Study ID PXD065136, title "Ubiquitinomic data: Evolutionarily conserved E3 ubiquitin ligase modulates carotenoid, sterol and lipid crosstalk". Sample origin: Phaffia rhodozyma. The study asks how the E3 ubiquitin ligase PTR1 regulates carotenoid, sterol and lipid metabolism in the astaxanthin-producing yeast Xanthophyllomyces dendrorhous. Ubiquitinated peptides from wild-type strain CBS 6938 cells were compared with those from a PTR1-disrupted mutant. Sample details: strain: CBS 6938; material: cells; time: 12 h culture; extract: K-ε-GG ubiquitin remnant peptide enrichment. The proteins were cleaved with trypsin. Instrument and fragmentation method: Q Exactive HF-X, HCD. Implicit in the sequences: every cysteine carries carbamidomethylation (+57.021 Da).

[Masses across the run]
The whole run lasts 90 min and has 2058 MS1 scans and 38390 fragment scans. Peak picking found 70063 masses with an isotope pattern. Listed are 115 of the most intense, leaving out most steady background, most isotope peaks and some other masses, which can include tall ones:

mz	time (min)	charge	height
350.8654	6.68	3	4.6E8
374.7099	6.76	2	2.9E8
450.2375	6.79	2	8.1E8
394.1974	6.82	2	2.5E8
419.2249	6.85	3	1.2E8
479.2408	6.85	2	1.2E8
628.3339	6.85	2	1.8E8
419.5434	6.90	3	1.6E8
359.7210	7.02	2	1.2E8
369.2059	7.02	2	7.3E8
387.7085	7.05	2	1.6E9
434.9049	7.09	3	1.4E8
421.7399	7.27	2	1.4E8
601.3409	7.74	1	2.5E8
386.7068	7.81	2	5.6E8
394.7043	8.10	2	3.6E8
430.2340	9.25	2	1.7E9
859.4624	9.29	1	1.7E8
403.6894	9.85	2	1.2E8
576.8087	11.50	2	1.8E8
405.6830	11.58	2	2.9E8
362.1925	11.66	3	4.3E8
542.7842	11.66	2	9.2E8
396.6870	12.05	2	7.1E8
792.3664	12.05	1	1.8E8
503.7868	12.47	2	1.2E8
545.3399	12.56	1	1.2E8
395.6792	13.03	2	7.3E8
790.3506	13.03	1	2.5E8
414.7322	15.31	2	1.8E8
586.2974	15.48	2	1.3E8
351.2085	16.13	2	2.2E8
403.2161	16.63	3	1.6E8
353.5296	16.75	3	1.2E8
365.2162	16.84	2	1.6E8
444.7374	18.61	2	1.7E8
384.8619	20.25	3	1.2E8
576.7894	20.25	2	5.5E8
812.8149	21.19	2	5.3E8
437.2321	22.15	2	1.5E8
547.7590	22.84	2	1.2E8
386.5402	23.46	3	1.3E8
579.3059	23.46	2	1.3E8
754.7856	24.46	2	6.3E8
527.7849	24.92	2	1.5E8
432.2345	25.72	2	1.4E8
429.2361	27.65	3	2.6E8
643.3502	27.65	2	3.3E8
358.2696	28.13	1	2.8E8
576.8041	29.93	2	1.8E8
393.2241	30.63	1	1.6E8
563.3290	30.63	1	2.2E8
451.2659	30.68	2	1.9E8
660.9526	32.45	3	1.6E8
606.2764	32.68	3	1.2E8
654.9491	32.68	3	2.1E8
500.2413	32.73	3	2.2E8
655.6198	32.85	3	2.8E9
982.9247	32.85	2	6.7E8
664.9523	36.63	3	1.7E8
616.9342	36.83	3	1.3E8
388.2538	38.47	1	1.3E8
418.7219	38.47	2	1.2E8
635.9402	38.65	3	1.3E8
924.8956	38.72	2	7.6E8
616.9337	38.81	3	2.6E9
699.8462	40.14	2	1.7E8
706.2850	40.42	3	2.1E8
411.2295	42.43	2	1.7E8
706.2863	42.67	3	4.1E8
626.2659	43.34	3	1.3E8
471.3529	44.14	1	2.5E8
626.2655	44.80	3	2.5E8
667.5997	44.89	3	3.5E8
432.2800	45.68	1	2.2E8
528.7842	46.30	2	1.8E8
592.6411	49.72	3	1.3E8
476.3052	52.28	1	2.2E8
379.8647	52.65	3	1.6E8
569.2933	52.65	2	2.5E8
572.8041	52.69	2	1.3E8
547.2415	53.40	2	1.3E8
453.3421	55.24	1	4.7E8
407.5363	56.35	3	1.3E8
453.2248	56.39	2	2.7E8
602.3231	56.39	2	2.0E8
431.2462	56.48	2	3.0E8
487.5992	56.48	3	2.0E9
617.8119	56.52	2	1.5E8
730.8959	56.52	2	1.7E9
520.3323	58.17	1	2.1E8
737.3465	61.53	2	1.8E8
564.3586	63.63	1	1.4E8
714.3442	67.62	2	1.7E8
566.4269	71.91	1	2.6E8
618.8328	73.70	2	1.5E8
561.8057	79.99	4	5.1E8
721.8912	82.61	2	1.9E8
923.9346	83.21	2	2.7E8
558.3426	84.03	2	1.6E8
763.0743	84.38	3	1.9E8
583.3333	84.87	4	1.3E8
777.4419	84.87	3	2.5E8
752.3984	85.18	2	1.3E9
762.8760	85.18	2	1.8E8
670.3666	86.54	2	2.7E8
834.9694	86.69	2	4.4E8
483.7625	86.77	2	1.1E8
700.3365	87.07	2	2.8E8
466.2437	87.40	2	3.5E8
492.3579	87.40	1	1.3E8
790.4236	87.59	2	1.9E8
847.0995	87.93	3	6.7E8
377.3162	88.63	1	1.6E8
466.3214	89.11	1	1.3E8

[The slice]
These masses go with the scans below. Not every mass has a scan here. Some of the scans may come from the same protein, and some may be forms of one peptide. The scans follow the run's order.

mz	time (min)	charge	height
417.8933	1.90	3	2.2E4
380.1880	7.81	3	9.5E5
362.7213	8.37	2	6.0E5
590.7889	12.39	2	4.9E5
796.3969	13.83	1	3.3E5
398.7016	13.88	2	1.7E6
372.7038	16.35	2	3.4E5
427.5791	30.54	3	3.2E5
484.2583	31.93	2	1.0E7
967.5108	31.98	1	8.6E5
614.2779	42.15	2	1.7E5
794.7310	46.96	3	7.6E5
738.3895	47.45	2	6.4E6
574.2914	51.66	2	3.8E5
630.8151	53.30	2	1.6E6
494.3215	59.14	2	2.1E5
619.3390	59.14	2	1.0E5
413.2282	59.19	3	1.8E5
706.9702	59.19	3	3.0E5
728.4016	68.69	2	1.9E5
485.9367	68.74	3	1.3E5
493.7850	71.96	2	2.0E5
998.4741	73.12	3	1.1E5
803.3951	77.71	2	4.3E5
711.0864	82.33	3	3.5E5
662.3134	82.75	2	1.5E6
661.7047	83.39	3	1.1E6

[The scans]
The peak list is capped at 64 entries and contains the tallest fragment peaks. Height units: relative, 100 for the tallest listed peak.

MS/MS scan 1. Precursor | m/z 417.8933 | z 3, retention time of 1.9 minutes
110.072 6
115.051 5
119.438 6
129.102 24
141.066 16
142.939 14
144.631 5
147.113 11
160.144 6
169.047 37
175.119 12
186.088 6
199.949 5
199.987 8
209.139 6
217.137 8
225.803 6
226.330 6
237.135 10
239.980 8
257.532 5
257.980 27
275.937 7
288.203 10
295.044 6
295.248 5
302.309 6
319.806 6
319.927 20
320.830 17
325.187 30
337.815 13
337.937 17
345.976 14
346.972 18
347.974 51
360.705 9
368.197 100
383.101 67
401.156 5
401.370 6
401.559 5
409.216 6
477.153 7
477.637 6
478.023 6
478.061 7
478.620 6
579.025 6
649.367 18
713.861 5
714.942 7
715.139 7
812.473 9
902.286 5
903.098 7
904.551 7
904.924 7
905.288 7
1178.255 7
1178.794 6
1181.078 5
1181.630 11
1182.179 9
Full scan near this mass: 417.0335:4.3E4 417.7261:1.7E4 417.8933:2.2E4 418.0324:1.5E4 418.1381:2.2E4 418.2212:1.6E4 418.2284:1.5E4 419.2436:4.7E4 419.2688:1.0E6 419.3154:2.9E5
Candidates, best first: not identified

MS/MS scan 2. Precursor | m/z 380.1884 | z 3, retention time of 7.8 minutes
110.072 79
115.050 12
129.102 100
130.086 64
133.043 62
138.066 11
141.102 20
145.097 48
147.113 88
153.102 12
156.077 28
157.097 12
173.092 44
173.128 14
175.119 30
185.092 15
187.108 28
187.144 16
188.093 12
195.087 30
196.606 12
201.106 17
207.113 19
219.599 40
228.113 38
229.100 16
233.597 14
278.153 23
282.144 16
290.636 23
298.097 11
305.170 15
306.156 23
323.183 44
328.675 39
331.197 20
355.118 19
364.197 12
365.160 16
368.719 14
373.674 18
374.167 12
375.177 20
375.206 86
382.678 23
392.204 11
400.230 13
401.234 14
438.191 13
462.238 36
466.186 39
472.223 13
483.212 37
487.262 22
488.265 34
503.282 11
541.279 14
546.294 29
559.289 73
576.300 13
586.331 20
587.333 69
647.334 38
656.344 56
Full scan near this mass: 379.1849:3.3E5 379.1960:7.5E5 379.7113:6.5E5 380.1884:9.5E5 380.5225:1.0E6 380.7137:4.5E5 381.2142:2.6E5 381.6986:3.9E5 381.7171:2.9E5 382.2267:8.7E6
Candidates, best first: {"KGHCPPSPMK": "high"}
Source protein: Ribosomal protein S35, mitochondrial (A0A0F7SF63, Phaffia rhodozyma)
Marked peaks:
y1+: 147.113
y2+: 278.153
y3+: 375.206
y4+: 462.238
y5+: 559.289
y6+: 656.344
y6++: 328.675
b3+: 323.183
b4+: 483.212
b5++: 290.636
b7++: 382.678
y1-H2O+: 129.102
y1-NH3+: 130.086
y5-H2O+: 541.279
b3-H2O+: 305.170
b3-NH3+: 306.156
b4-NH3+: 466.186
b4-NH3++: 233.597
b7-H2O++: 373.674
b7-NH3++: 374.167
internal PS-CO: 157.097
internal PS: 185.092
internal GH: 195.087
internal PM-CO: 201.106
internal PM: 229.100
internal PPS: 282.144
internal HC: 298.097
internal GHC: 355.118
imm H: 110.072
imm C(cam): 133.043

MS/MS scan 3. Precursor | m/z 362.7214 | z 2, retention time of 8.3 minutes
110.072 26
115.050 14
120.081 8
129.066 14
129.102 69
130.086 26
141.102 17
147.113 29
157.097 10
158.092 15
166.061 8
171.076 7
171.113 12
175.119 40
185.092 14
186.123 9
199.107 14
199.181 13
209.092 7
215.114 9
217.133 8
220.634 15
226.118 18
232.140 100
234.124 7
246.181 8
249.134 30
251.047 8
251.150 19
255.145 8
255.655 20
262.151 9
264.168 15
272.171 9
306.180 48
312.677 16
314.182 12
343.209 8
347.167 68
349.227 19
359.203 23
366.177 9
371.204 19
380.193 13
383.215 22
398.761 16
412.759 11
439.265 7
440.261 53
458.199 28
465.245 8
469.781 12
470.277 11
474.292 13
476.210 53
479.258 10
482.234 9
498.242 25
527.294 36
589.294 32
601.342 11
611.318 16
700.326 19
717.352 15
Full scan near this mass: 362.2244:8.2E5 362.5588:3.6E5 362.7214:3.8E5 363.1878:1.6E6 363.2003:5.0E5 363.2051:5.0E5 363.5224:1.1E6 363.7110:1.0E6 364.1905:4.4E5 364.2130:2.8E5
Candidates, best first: not identified

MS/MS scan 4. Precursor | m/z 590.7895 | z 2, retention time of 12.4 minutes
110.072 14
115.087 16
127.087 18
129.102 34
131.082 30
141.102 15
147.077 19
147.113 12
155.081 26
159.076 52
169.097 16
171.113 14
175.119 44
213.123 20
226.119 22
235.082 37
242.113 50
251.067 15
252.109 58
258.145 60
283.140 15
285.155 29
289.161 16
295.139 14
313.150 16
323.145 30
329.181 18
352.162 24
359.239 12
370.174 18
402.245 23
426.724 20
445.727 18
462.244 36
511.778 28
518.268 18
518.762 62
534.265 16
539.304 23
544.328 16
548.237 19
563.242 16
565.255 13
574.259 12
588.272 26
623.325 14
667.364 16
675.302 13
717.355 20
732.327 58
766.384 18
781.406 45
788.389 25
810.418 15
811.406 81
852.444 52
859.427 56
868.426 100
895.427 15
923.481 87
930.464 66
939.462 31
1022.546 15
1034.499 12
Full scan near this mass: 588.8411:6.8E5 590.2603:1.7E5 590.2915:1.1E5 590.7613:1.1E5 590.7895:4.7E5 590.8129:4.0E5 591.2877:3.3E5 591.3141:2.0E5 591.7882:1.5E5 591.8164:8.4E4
Candidates, best first: none found
Seems to contain ions of: SAVAANQHLNR (2+), giving b2+ 159.076, y1+ 175.119, b3+ 258.145, y2+ 289.161, b4+ 329.181, y3+ 402.245, y4+ 539.304, y5+ 667.364, y6+ 781.406, y7+ 852.444, y8+ 923.481, y9+ 1022.546

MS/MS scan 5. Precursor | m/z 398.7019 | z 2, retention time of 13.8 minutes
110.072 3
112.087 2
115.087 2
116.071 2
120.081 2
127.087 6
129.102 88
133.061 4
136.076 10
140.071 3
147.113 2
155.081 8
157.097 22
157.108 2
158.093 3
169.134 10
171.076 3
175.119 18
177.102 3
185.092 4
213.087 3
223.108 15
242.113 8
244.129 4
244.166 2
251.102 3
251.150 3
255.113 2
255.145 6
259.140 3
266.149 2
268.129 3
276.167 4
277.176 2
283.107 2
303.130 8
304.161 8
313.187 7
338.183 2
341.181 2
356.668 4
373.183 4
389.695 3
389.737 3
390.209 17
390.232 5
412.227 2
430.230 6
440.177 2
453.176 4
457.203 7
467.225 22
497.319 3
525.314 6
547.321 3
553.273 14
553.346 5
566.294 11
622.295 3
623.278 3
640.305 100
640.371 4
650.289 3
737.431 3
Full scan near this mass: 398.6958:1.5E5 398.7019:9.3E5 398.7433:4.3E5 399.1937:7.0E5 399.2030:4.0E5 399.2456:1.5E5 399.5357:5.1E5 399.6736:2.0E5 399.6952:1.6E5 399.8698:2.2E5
Candidates, best first: {"GVSYNTR": "high"}
Source protein: Predicted PhzC/PhzF-type epimerase (A0A0F7STN5, Phaffia rhodozyma)
Marked peaks:
y1+: 175.119
y2+: 276.167
y3+: 390.209
y4+: 553.273
y5+: 640.305
b2+: 157.097
b3+: 244.129
y1-H2O+: 157.108
y1-NH3+: 158.093
y2-NH3+: 259.140
y3-NH3+: 373.183
y5-NH3+: 623.278
a2+: 129.102
precursor-H2O++: 389.695
internal SY-CO: 223.108
internal SY: 251.102
imm R-NH3: 112.087
imm Y: 136.076

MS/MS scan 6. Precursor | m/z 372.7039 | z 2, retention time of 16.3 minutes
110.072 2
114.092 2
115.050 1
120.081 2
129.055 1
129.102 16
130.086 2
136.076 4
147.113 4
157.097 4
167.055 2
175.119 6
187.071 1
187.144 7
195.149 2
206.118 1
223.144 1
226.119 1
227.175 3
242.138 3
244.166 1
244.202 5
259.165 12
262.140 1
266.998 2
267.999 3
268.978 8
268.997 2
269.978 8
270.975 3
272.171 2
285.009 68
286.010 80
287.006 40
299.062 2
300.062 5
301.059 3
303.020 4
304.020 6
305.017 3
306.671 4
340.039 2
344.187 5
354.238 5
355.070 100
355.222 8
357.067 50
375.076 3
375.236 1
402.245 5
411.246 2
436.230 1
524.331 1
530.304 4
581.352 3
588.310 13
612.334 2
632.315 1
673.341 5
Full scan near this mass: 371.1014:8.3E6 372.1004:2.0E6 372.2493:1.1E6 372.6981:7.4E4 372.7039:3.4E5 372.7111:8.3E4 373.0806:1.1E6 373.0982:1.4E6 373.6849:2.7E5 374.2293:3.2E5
Candidates, best first: {"GVGEGGLR": "low"}
Source protein: Nucleolar protein 2 (A0A0F7SMA3, Phaffia rhodozyma), if the peptide is right
Marked peaks:
y1+: 175.119
y4+: 402.245
y6+: 588.310
b2+: 157.097
a2+: 129.102

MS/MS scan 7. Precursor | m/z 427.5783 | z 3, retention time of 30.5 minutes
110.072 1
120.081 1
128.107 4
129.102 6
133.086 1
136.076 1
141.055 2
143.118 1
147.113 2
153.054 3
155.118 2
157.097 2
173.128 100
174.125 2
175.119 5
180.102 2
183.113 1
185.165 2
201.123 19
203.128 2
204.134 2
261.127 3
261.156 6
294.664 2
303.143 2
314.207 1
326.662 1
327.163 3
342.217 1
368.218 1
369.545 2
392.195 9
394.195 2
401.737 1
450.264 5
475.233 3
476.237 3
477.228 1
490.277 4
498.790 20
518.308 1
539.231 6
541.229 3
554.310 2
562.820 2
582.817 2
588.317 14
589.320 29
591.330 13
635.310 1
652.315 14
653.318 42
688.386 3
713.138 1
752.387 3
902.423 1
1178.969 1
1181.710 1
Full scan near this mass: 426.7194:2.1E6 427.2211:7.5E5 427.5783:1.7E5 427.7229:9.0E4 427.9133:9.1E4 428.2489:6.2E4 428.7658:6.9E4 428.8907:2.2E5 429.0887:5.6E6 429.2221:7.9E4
Candidates, best first: {"VGQPPQRPFVR": "high"}
Source protein: Ribosomal protein S35, mitochondrial (A0A0F7SF63, Phaffia rhodozyma)
Marked peaks:
y1+: 175.119
y4+: 518.308
y6++: 401.737
y7++: 450.264
y8++: 498.790
y9++: 562.820
y10++: 591.330
b2+: 157.097
y8-NH3++: 490.277
y9-NH3++: 554.310
y10-NH3++: 582.817
a2+: 129.102
imm F: 120.081
Apparently also in the isolation window: TVLM[Oxidation]MGGK (2+), giving y1+ 147.113, b2+ 201.123, y2+ 204.134, y3+ 261.156, b3+ 314.207, y4+ 392.195, y5+ 539.231, y6+ 652.315

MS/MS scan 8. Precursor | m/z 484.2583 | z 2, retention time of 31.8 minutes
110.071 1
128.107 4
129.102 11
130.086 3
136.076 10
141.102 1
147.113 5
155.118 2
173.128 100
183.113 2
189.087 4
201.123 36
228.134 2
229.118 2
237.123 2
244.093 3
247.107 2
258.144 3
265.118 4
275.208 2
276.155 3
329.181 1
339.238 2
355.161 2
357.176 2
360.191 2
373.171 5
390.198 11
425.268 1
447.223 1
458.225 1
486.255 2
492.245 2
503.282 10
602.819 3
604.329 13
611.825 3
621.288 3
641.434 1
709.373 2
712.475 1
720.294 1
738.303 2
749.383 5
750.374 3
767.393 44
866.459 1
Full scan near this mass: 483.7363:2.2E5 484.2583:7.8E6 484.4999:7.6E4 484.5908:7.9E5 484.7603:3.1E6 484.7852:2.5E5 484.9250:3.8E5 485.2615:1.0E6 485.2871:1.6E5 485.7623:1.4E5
Candidates, best first: {"TVYTLNEK": "high"}
Source protein: Pyridoxamine 5'-phosphate oxidase, Alr4036 family, FMN-binding domain (A0A0F7SWM1, Phaffia rhodozyma)
Marked peaks:
y1+: 147.113
y2+: 276.155
y3+: 390.198
y4+: 503.282
y5+: 604.329
y6+: 767.393
y7+: 866.459
b2+: 201.123
y1-H2O+: 129.102
y1-NH3+: 130.086
y2-H2O+: 258.144
y3-NH3+: 373.171
y4-NH3+: 486.255
y6-H2O+: 749.383
b2-H2O+: 183.113
b4-H2O+: 447.223
a2+: 173.128
internal LN: 228.134
internal YT-CO: 237.123
internal NE: 244.093
internal YT-H2O: 247.107
internal YT: 265.118
internal TLN: 329.181
internal LNE: 357.176
internal TLNE: 458.225
internal YTLN: 492.245
imm Y: 136.076

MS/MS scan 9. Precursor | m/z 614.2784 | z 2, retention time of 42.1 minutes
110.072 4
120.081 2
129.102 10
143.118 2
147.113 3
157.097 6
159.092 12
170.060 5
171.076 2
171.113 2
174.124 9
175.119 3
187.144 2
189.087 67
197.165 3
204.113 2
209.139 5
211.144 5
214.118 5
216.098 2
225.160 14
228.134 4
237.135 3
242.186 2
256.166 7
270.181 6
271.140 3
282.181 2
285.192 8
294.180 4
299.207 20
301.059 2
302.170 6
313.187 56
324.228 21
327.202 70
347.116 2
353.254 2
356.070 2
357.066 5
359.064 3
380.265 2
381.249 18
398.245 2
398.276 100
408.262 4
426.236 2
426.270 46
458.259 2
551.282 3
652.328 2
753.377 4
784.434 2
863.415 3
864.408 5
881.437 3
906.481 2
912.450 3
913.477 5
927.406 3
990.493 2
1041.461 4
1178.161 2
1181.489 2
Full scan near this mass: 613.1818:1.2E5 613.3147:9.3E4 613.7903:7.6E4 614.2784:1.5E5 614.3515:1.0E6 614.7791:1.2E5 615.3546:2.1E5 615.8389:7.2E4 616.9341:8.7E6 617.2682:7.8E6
Candidates, best first: {"WCQTTGAEFK": "fairly high"}
Source protein: Ribosomal protein S35, mitochondrial (A0A0F7SF63, Phaffia rhodozyma)
Marked peaks:
y1+: 147.113
y2+: 294.180
y5+: 551.282
y6+: 652.328
y7+: 753.377
y8+: 881.437
y9+: 1041.461
b2+: 347.116
y1-H2O+: 129.102
y8-NH3+: 864.408
imm F: 120.081
imm W: 159.092

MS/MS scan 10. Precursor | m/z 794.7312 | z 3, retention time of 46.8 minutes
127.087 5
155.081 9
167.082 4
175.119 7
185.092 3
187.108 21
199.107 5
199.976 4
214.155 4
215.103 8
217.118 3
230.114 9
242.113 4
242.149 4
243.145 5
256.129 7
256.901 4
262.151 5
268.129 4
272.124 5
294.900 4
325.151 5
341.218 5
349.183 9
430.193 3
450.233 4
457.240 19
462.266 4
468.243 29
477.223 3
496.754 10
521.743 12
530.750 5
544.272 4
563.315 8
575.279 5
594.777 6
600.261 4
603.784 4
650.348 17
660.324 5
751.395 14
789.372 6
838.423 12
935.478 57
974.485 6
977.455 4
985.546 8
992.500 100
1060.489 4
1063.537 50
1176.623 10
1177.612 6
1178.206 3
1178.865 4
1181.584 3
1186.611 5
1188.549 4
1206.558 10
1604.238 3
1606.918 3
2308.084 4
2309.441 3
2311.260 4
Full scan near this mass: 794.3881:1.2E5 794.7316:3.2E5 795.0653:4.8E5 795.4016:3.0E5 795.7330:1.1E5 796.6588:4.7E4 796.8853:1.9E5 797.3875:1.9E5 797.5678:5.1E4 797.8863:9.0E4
Candidates, best first: {"DVK[GG]SSSASTTQLAGPSTSTLSSR": "high"}
Source protein: HLH transcription factor EBF/Olf-1 and related DNA binding proteins (A0A0F7SPP8, Phaffia rhodozyma)
Marked peaks:
y1+: 175.119
y2+: 262.151
y3+: 349.183
y4+: 462.266
y5+: 563.315
y6+: 650.348
y7+: 751.395
y8+: 838.423
y9+: 935.478
y9++: 468.243
y10+: 992.500
y10++: 496.754
y11+: 1063.537
y12+: 1176.623
b2+: 215.103
b3+: 457.240
b4+: 544.272
b7+: 789.372
b9+: 977.455
b11+: 1206.558
b11++: 603.784
b12++: 660.324
y10-H2O+: 974.485
b8-NH3++: 430.193
b10-H2O+: 1060.489
b10-H2O++: 530.750
b11-H2O+: 1188.549
b11-H2O++: 594.777
a2+: 187.108
internal GP-CO: 127.087
internal GP: 155.081
internal PS-H2O: 167.082
internal PS: 185.092
internal QL-CO: 214.155
internal TQ: 230.114
internal GPS: 242.113
internal QL: 242.149

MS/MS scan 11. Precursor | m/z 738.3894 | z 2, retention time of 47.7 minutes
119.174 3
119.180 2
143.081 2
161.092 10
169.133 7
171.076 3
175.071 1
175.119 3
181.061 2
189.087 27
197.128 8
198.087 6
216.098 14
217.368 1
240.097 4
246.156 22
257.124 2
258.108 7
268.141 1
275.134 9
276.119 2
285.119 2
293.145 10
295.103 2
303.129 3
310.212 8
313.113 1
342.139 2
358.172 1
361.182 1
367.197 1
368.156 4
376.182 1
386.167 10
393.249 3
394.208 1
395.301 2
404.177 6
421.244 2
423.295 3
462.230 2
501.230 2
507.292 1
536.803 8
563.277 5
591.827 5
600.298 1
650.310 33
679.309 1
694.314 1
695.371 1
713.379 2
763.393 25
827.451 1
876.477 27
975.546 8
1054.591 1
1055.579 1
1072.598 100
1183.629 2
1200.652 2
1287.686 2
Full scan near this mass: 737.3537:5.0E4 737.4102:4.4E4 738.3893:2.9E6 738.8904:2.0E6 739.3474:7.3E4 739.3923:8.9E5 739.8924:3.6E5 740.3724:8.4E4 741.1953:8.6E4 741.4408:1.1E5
Candidates, best first: {"TSSQPVLISTTDAR": "high"}
Source protein: Pyridoxamine 5'-phosphate oxidase, Alr4036 family, FMN-binding domain (A0A0F7SWM1, Phaffia rhodozyma)
Marked peaks:
y1+: 175.119
y2+: 246.156
y3+: 361.182
y4+: 462.230
y5+: 563.277
y6+: 650.310
y7+: 763.393
y8+: 876.477
y9+: 975.546
y10+: 1072.598
y10++: 536.803
y11+: 1200.652
y12+: 1287.686
b2+: 189.087
b3+: 276.119
b4+: 404.177
b5+: 501.230
b6+: 600.298
b7+: 713.379
y10-H2O+: 1054.591
y10-NH3+: 1055.579
y11-NH3+: 1183.629
y11-H2O++: 591.827
b2-H2O+: 171.076
b3-H2O+: 258.108
b4-H2O+: 386.167
b7-H2O+: 695.371
a2+: 161.092
a4+: 376.182
internal PV-CO: 169.133
internal SS: 175.071
internal PV: 197.128
internal SQ-H2O: 198.087
internal SQ: 216.098
internal SSQ-H2O: 285.119
internal SSQ: 303.129
internal PVL: 310.212
internal PVLI: 423.295

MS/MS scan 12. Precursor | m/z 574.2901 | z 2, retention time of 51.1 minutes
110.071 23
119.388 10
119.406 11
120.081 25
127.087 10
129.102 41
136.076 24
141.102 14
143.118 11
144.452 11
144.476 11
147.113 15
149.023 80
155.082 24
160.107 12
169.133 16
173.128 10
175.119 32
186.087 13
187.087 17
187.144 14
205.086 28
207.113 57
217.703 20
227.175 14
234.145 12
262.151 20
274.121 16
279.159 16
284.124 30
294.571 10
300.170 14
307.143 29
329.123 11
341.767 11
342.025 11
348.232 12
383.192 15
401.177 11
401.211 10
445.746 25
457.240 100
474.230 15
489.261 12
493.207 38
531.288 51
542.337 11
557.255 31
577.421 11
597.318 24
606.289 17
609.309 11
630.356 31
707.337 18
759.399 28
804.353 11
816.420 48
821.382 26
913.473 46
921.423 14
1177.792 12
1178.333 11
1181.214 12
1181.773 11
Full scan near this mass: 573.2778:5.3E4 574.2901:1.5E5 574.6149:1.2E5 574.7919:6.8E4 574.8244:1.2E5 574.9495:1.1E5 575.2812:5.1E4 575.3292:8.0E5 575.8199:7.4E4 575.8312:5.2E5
Candidates, best first: {"SFPGEVGAVER": "high"}
Source protein: Ribosomal protein S35, mitochondrial (A0A0F7SF63, Phaffia rhodozyma)
Marked peaks:
y1+: 175.119
y5+: 531.288
y6+: 630.356
y7+: 759.399
y8+: 816.420
y9+: 913.473
y9++: 457.240
a2+: 207.113
internal PGE: 284.124
internal PGEV: 383.192
imm F: 120.081

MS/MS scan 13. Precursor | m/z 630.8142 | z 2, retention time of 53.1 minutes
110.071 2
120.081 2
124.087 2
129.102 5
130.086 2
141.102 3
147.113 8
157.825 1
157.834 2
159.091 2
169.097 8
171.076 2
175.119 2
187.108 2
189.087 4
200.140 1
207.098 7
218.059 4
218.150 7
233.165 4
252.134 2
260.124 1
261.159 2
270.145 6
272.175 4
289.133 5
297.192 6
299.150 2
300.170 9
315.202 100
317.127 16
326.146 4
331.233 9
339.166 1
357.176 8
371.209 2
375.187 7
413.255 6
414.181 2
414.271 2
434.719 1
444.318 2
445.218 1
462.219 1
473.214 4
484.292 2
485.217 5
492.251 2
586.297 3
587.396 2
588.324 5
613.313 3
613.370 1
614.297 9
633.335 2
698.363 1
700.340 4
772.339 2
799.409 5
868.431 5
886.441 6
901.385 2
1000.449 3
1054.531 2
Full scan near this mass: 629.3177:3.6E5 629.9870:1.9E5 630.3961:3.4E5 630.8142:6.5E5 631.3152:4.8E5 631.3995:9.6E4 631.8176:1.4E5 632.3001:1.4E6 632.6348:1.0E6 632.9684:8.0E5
Candidates, best first: {"TSHFLNVSPATS": "high"}
Source protein: Pyridoxamine 5'-phosphate oxidase, Alr4036 family, FMN-binding domain (A0A0F7SWM1, Phaffia rhodozyma)
Marked peaks:
y2+: 207.098
y4+: 375.187
y5+: 462.219
b2+: 189.087
b3+: 326.146
b4+: 473.214
b5+: 586.297
b6+: 700.340
b7+: 799.409
b8+: 886.441
b9++: 492.251
b10+: 1054.531
y3-H2O+: 260.124
y4-H2O+: 357.176
b2-H2O+: 171.076
b8-H2O+: 868.431
b8-H2O++: 434.719
a4+: 445.218
internal PAT-H2O: 252.134
internal PAT: 270.145
imm H: 110.071
imm F: 120.081

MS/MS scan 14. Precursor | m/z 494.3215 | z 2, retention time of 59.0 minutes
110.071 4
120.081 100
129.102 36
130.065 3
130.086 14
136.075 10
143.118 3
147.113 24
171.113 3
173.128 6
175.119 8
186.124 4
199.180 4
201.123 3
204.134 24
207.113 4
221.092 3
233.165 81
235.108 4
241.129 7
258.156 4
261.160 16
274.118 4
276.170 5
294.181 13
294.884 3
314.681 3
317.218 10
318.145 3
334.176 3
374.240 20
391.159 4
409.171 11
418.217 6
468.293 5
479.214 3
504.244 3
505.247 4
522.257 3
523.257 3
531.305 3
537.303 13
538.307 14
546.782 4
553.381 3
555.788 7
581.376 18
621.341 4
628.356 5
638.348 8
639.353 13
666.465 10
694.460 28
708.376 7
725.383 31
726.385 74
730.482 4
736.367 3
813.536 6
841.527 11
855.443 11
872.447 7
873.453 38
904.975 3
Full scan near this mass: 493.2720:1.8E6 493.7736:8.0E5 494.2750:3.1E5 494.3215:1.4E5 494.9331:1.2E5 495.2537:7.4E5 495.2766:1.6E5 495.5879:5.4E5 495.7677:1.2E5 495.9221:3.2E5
Candidates, best first: {"TRPILLFK": "high"}
Source protein: Uncharacterized protein (A0A0F7SYN0, Phaffia rhodozyma)
Marked peaks:
y1+: 147.113
y2+: 294.181
y5++: 317.218
y6+: 730.482
b2+: 258.156
b4+: 468.293
b5+: 581.376
b6+: 694.460
b7+: 841.527
y1-H2O+: 129.102
y1-NH3+: 130.086
y2-H2O+: 276.170
b2-NH3+: 241.129
a5+: 553.381
a6+: 666.465
a7+: 813.536
imm F: 120.081
Apparently also in the isolation window: IFSTYGLGK (2+), giving y2+ 204.134, b2+ 261.160, y4+ 374.240, y5+ 537.303, y6+ 638.348, y7+ 725.383, y8+ 872.447

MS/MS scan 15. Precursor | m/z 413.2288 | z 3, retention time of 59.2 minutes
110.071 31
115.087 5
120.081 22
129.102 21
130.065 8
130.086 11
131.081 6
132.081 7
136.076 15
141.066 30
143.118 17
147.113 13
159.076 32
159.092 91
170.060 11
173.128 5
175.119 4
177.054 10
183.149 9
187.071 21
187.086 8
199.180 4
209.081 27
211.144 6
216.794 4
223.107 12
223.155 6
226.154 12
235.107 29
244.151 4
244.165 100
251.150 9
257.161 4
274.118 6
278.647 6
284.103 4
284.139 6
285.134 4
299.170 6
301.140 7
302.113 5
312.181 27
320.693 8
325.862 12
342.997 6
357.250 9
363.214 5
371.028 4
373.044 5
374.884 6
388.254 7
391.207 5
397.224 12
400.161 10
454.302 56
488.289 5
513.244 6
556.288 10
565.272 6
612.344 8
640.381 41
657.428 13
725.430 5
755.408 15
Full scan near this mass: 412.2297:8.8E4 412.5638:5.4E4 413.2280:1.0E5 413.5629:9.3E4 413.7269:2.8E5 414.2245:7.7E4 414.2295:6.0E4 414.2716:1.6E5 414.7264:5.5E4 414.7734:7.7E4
Candidates, best first: {"DFHLLSHLQK": "high"}
Source protein: Nucleolar protein 2 (A0A0F7SMA3, Phaffia rhodozyma)
Marked peaks:
y1+: 147.113
y3+: 388.254
y5+: 612.344
y6+: 725.430
y6++: 363.214
y8++: 488.289
y8+++: 325.862
y9+++: 374.884
b3+: 400.161
b4+: 513.244
y1-H2O+: 129.102
y1-NH3+: 130.086
y2-H2O+: 257.161
a2+: 235.107
imm H: 110.071
imm F: 120.081
Apparently also in the isolation window: ADWPLPK (2+), giving b2+ 187.071, y2+ 244.165, y3+ 357.250, y4+ 454.302, y5+ 640.381, y6+ 755.408

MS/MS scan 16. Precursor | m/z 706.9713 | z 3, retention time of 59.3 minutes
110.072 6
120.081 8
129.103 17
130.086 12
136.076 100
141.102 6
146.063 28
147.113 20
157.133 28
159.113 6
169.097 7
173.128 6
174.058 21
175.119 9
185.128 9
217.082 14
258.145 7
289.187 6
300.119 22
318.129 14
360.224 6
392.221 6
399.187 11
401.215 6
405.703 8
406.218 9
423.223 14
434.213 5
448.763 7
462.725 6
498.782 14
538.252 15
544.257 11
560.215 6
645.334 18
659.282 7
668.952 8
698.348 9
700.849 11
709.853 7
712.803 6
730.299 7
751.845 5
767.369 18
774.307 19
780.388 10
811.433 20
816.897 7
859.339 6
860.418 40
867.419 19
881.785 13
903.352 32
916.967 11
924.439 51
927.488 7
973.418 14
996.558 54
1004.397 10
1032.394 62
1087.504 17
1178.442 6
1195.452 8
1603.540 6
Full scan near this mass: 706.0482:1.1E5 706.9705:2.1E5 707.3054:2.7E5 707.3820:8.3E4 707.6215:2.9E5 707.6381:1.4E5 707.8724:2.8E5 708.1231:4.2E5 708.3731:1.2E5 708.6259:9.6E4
Candidates, best first: {"[Acetyl]-MDDRVDEEYGSK[GG]DFEK": "high"}
Source protein: Dicarboxylic amino acid permease (A0A0F7SS15, Phaffia rhodozyma)
Marked peaks:
y1+: 147.113
y3+: 423.223
y4+: 538.252
y5+: 780.388
y6+: 867.419
y6++: 434.213
y7+: 924.439
y7++: 462.725
y8+: 1087.504
y8++: 544.257
y15++: 973.418
b1+: 174.058
b4+: 560.215
b5+: 659.282
b6+: 774.307
b7+: 903.352
b8+: 1032.394
b9+: 1195.452
y1-H2O+: 129.103
y1-NH3+: 130.086
y2-H2O+: 258.145
a1+: 146.063
a8+: 1004.397
imm F: 120.081
imm Y: 136.076

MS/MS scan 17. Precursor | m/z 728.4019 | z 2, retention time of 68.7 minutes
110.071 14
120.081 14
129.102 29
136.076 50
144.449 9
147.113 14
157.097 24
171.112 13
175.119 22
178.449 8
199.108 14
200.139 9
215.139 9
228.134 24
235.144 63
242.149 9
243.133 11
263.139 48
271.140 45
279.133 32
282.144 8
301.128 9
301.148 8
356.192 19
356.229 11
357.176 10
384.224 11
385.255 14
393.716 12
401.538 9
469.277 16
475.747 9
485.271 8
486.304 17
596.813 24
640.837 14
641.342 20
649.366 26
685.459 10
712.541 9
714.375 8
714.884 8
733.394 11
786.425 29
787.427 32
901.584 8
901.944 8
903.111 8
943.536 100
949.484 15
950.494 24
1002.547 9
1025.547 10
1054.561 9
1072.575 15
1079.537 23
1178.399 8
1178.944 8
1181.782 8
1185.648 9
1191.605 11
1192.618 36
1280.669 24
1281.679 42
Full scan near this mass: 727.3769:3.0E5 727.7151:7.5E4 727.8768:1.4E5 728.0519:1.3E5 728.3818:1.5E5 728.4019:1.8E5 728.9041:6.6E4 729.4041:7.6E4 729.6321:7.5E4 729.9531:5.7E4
Candidates, best first: {"GVNLEPIGK[GG]WTK": "high"}
Source protein: Nucleolar protein 2 (A0A0F7SMA3, Phaffia rhodozyma)
Marked peaks:
y1+: 147.113
y5+: 733.394
y7+: 943.536
y8+: 1072.575
b2+: 157.097
b3+: 271.140
b4+: 384.224
y8-H2O+: 1054.561
b10-NH3+: 1191.605
a2+: 129.102
a4+: 356.229
internal NLE: 357.176
Apparently also in the isolation window: YVLEYHYTPLR (2+), giving y1+ 175.119, b2+ 263.139, y3+ 385.255, y4+ 486.304, y5+ 649.366, y6+ 786.425, y7+ 949.484

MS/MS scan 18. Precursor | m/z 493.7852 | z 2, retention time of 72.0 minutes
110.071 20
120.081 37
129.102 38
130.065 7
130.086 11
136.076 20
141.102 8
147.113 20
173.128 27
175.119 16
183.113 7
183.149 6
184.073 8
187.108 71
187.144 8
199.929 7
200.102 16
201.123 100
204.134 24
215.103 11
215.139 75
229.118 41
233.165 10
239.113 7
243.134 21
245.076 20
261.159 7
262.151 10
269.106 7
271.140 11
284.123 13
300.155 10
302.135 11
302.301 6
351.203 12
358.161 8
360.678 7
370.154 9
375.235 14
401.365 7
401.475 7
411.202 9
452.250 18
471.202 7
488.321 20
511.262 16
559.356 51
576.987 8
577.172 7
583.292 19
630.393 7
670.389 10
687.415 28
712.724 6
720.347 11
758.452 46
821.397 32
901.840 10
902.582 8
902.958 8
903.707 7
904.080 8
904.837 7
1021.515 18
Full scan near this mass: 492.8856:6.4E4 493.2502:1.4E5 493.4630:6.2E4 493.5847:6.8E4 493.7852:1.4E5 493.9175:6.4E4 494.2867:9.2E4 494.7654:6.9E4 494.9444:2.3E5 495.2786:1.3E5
Candidates, best first: {"DLAQALISR": "high"}
Source protein: Nucleolar protein 2 (A0A0F7SMA3, Phaffia rhodozyma)
Marked peaks:
y1+: 175.119
y2+: 262.151
y3+: 375.235
y4+: 488.321
y5+: 559.356
y6+: 687.415
y7+: 758.452
b2+: 229.118
b3+: 300.155
y6-NH3+: 670.389
a2+: 201.123
internal AQA: 271.140
Apparently also in the isolation window: LEDVSITHMTFGK (3+), giving y1+ 147.113, y2+ 204.134, b2+ 243.134, y3+ 351.203, b3+ 358.161, y4+ 452.250, y5+ 583.292, y6+ 720.347, y7+ 821.397, y9+ 1021.515

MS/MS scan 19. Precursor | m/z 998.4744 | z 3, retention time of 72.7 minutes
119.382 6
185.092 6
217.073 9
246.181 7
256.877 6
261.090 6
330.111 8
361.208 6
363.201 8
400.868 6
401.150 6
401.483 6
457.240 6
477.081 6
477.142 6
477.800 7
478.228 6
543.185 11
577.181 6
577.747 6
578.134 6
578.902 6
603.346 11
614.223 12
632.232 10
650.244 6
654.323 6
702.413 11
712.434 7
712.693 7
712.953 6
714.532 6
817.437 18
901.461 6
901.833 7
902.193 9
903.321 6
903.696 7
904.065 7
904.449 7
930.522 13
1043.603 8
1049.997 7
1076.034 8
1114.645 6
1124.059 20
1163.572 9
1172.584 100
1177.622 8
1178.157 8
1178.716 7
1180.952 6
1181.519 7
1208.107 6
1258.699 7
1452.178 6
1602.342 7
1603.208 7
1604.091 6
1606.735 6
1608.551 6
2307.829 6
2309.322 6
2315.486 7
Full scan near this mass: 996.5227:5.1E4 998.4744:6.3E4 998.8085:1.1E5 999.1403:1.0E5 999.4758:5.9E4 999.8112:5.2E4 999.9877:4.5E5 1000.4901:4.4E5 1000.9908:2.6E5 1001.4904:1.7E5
Candidates, best first: {"EMSSGSAPPPAYQSSEEGSALIDVK[GG]DVK": "fairly high"}
Source protein: HLH transcription factor EBF/Olf-1 and related DNA binding proteins (A0A0F7SPP8, Phaffia rhodozyma)
Marked peaks:
y2+: 246.181
y3+: 361.208
y4+: 603.346
y5+: 702.413
y6+: 817.437
y7+: 930.522
y8+: 1043.603
y9+: 1114.645
y11+: 1258.699
y20++: 1124.059
y21++: 1172.584
y22++: 1208.107
b2+: 261.090
b7+: 650.244
y21-H2O++: 1163.572
b3-H2O+: 330.111
b7-H2O+: 632.232
internal APPP: 363.201
internal DVK[GG]: 457.240
internal PPPAYQ: 654.323

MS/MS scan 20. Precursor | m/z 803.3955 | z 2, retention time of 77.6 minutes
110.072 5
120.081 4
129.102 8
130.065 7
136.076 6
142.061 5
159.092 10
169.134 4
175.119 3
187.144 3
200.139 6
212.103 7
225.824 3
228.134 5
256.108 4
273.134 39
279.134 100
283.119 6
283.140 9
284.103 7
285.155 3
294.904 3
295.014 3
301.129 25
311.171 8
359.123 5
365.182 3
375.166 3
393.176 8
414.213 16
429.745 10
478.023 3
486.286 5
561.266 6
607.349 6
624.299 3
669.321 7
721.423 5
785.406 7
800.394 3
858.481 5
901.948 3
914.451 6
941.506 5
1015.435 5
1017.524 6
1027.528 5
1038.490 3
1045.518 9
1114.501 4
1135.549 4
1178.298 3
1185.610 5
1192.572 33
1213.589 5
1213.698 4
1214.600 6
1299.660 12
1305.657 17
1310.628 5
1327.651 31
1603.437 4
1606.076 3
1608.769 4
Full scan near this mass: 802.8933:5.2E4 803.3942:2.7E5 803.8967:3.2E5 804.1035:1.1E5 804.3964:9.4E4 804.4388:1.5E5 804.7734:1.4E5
Candidates, best first: {"NWLGGTRPYPANPY": "high"}
Source protein: Ribosomal protein S35, mitochondrial (A0A0F7SF63, Phaffia rhodozyma)
Marked peaks:
y2+: 279.134
y3+: 393.176
y5+: 561.266
y10+: 1135.549
y11+: 1192.572
y12+: 1305.657
b2+: 301.129
b3+: 414.213
b7+: 785.406
b9+: 1045.518
b12+: 1327.651
y3-H2O+: 375.166
b2-H2O+: 283.119
b2-NH3+: 284.103
b12-NH3+: 1310.628
a2+: 273.134
a9+: 1017.524
a12+: 1299.660
internal NP: 212.103
internal LGG: 228.134
internal PAN: 283.140
imm Y: 136.076
imm W: 159.092

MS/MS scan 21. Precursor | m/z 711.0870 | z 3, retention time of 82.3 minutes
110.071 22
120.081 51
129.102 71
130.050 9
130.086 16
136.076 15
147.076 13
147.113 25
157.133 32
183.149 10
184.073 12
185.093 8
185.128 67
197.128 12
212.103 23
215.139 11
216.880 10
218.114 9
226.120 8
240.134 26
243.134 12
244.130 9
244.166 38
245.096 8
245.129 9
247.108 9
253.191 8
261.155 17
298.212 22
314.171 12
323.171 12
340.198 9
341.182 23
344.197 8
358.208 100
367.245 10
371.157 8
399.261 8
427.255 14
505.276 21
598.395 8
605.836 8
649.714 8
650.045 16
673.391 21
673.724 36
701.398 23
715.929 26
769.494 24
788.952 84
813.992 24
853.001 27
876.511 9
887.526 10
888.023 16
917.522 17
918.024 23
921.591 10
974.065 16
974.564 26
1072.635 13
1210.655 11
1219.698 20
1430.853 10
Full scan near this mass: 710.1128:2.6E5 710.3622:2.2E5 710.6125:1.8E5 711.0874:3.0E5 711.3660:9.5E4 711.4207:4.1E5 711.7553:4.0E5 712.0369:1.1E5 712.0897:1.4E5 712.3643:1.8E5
Candidates, best first: {"IALEKPLRPPPAFPVFPNK": "high"}
Source protein: Ribosomal protein S35, mitochondrial (A0A0F7SF63, Phaffia rhodozyma)
Marked peaks:
y1+: 147.113
y2+: 261.155
y3+: 358.208
y4+: 505.276
y6+: 701.398
y11+: 1210.655
y11++: 605.836
y14++: 788.952
y15++: 853.001
y16++: 917.522
y17++: 974.065
y17+++: 649.714
y18+++: 673.391
b2+: 185.128
b3+: 298.212
b4+: 427.255
b8+: 921.591
b13+: 1430.853
b13++: 715.929
b15++: 813.992
b16++: 887.526
y1-H2O+: 129.102
y1-NH3+: 130.086
y2-NH3+: 244.130
y3-H2O+: 340.198
y3-NH3+: 341.182
a2+: 157.133
a4+: 399.261
internal PV: 197.128
internal PN: 212.103
internal LE-CO: 215.139
internal LE: 243.134
internal FP: 245.129
internal ALE: 314.171
internal FPV: 344.197
internal PLR: 367.245
imm F: 120.081
y17+++ M+1: 650.045
y18+++ M+1: 673.724
b16++ M+1: 888.023
y16++ M+1: 918.024
y17++ M+1: 974.564

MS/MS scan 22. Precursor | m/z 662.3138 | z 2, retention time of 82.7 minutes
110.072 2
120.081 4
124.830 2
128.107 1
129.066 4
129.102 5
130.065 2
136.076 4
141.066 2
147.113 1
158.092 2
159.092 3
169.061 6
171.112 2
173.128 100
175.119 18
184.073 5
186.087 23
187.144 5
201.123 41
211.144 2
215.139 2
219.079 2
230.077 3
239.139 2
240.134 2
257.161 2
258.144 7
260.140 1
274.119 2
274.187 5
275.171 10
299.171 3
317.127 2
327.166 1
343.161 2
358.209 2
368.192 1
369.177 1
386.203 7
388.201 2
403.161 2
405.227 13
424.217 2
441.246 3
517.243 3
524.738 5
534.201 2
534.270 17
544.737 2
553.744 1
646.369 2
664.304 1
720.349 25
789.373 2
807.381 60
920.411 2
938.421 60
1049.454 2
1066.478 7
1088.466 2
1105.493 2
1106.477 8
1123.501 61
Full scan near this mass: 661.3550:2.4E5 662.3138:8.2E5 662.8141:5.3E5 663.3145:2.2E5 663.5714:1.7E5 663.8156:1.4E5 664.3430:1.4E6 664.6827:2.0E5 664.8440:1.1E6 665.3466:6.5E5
Candidates, best first: {"SLGQMSWEMVR": "high"}
Source protein: Ribosomal protein S35, mitochondrial (A0A0F7SF63, Phaffia rhodozyma)
Marked peaks:
y1+: 175.119
y2+: 274.187
y3+: 405.227
y4+: 534.270
y5+: 720.349
y6+: 807.381
y7+: 938.421
y8+: 1066.478
y9+: 1123.501
b2+: 201.123
b3+: 258.144
b4+: 386.203
b5+: 517.243
y1-NH3+: 158.092
y2-NH3+: 257.161
y3-NH3+: 388.201
y6-H2O+: 789.373
y7-H2O+: 920.411
y8-NH3+: 1049.454
y8-H2O++: 524.738
y9-H2O+: 1105.493
y9-NH3+: 1106.477
y9-NH3++: 553.744
b3-H2O+: 240.134
b4-H2O+: 368.192
b4-NH3+: 369.177
a2+: 173.128
a4+: 358.209
internal LG: 171.112
internal GQ: 186.087
internal MS: 219.079
internal SW: 274.119
internal LGQ: 299.171
internal GQM: 317.127
internal SWE: 403.161
internal MSWE: 534.201
imm W: 159.092

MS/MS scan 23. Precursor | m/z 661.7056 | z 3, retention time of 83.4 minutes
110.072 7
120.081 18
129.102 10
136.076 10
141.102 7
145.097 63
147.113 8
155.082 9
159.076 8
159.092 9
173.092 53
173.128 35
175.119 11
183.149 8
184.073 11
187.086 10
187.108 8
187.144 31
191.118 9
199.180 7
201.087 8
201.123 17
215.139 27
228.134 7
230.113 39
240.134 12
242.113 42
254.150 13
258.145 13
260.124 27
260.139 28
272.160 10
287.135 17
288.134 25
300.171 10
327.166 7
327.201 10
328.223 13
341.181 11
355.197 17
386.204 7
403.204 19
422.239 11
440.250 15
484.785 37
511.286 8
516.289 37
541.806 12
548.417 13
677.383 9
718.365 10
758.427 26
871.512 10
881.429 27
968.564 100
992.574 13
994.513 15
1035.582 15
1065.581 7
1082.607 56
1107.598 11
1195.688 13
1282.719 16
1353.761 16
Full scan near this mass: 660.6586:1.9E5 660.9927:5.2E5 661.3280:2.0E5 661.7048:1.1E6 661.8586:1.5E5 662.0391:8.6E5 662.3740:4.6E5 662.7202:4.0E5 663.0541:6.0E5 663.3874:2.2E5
Candidates, best first: {"TASIASVASLNPLK[GG]LNNR": "high"}
Source protein: Pyridoxamine 5'-phosphate oxidase, Alr4036 family, FMN-binding domain (A0A0F7SWM1, Phaffia rhodozyma)
Marked peaks:
y1+: 175.119
y3+: 403.204
y4+: 516.289
y5+: 758.427
y6+: 871.512
y7+: 968.564
y7++: 484.785
y8+: 1082.607
y8++: 541.806
y9+: 1195.688
y10+: 1282.719
y11+: 1353.761
y11++: 677.383
b2+: 173.092
b3+: 260.124
y8-NH3+: 1065.581
b2-H2O+: 155.082
b3-H2O+: 242.113
b4-H2O+: 355.197
a2+: 145.097
internal AS: 159.076
internal SI-CO: 173.128
internal SV: 187.108
internal SI: 201.123
internal LN: 228.134
internal ASV-H2O: 240.134
internal ASI-H2O: 254.150
internal ASV: 258.145
internal ASI: 272.160
internal ASLN: 386.204

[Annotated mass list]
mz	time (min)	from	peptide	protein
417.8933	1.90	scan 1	unlabelled	-
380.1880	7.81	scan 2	KGHCPPSPMK	Ribosomal protein S35, mitochondrial (A0A0F7SF63)
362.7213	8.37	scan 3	unlabelled	-
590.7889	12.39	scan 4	unlabelled	-
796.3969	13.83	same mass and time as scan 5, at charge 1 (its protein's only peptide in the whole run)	GVSYNTR	Predicted PhzC/PhzF-type epimerase (A0A0F7STN5) (rests on one peptide)
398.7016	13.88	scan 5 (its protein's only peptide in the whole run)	GVSYNTR	Predicted PhzC/PhzF-type epimerase (A0A0F7STN5) (rests on one peptide)
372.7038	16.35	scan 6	GVGEGGLR (only a guess)	Nucleolar protein 2 (A0A0F7SMA3), if the peptide is right
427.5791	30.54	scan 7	VGQPPQRPFVR	Ribosomal protein S35, mitochondrial (A0A0F7SF63)
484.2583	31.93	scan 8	TVYTLNEK	Pyridoxamine 5'-phosphate oxidase, Alr4036 family, FMN-binding domain (A0A0F7SWM1)
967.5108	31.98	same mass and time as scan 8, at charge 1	TVYTLNEK	Pyridoxamine 5'-phosphate oxidase, Alr4036 family, FMN-binding domain (A0A0F7SWM1)
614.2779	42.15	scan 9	WCQTTGAEFK	Ribosomal protein S35, mitochondrial (A0A0F7SF63)
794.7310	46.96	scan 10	DVK[GG]SSSASTTQLAGPSTSTLSSR	HLH transcription factor EBF/Olf-1 and related DNA binding proteins (A0A0F7SPP8)
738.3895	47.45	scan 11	TSSQPVLISTTDAR	Pyridoxamine 5'-phosphate oxidase, Alr4036 family, FMN-binding domain (A0A0F7SWM1)
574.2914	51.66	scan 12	SFPGEVGAVER	Ribosomal protein S35, mitochondrial (A0A0F7SF63)
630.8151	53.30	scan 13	TSHFLNVSPATS	Pyridoxamine 5'-phosphate oxidase, Alr4036 family, FMN-binding domain (A0A0F7SWM1)
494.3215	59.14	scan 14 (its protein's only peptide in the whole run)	TRPILLFK	Uncharacterized protein (A0A0F7SYN0) (rests on one peptide)
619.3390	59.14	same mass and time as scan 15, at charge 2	DFHLLSHLQK	Nucleolar protein 2 (A0A0F7SMA3)
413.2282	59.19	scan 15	DFHLLSHLQK	Nucleolar protein 2 (A0A0F7SMA3)
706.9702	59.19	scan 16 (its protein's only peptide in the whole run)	[Acetyl]-MDDRVDEEYGSK[GG]DFEK	Dicarboxylic amino acid permease (A0A0F7SS15) (rests on one peptide)
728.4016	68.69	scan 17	GVNLEPIGK[GG]WTK	Nucleolar protein 2 (A0A0F7SMA3)
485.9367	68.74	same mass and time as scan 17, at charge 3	GVNLEPIGK[GG]WTK	Nucleolar protein 2 (A0A0F7SMA3)
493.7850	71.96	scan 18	DLAQALISR	Nucleolar protein 2 (A0A0F7SMA3)
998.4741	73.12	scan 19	EMSSGSAPPPAYQSSEEGSALIDVK[GG]DVK	HLH transcription factor EBF/Olf-1 and related DNA binding proteins (A0A0F7SPP8)
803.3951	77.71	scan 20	NWLGGTRPYPANPY	Ribosomal protein S35, mitochondrial (A0A0F7SF63)
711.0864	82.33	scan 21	IALEKPLRPPPAFPVFPNK	Ribosomal protein S35, mitochondrial (A0A0F7SF63)
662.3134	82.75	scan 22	SLGQMSWEMVR	Ribosomal protein S35, mitochondrial (A0A0F7SF63)
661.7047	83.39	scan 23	TASIASVASLNPLK[GG]LNNR	Pyridoxamine 5'-phosphate oxidase, Alr4036 family, FMN-binding domain (A0A0F7SWM1)

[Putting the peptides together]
- Scans 2, 7, 9, 12, 20, 21 and 22: 7 peptides of Ribosomal protein S35, mitochondrial (A0A0F7SF63, Phaffia rhodozyma). These scans cover residues 111-120, 128-141, 162-172, 203-213, 282-292, 302-320 and 352-361 of its 474 residues.
- Scans 8, 11, 13 and 23: 4 peptides of Pyridoxamine 5'-phosphate oxidase, Alr4036 family, FMN-binding domain (A0A0F7SWM1, Phaffia rhodozyma). These scans cover residues 23-40, 52-65, 69-80 and 200-207 of its 218 residues.
- Scans 10 and 19: 2 peptides of HLH transcription factor EBF/Olf-1 and related DNA binding proteins (A0A0F7SPP8, Phaffia rhodozyma). These scans cover residues 1328-1375 of its 1451 residues.
- Scans 15, 17 and 18: 3 peptides of Nucleolar protein 2 (A0A0F7SMA3, Phaffia rhodozyma). These scans cover residues 338-358 and 498-507 of its 694 residues. Scan 6 may belong here too.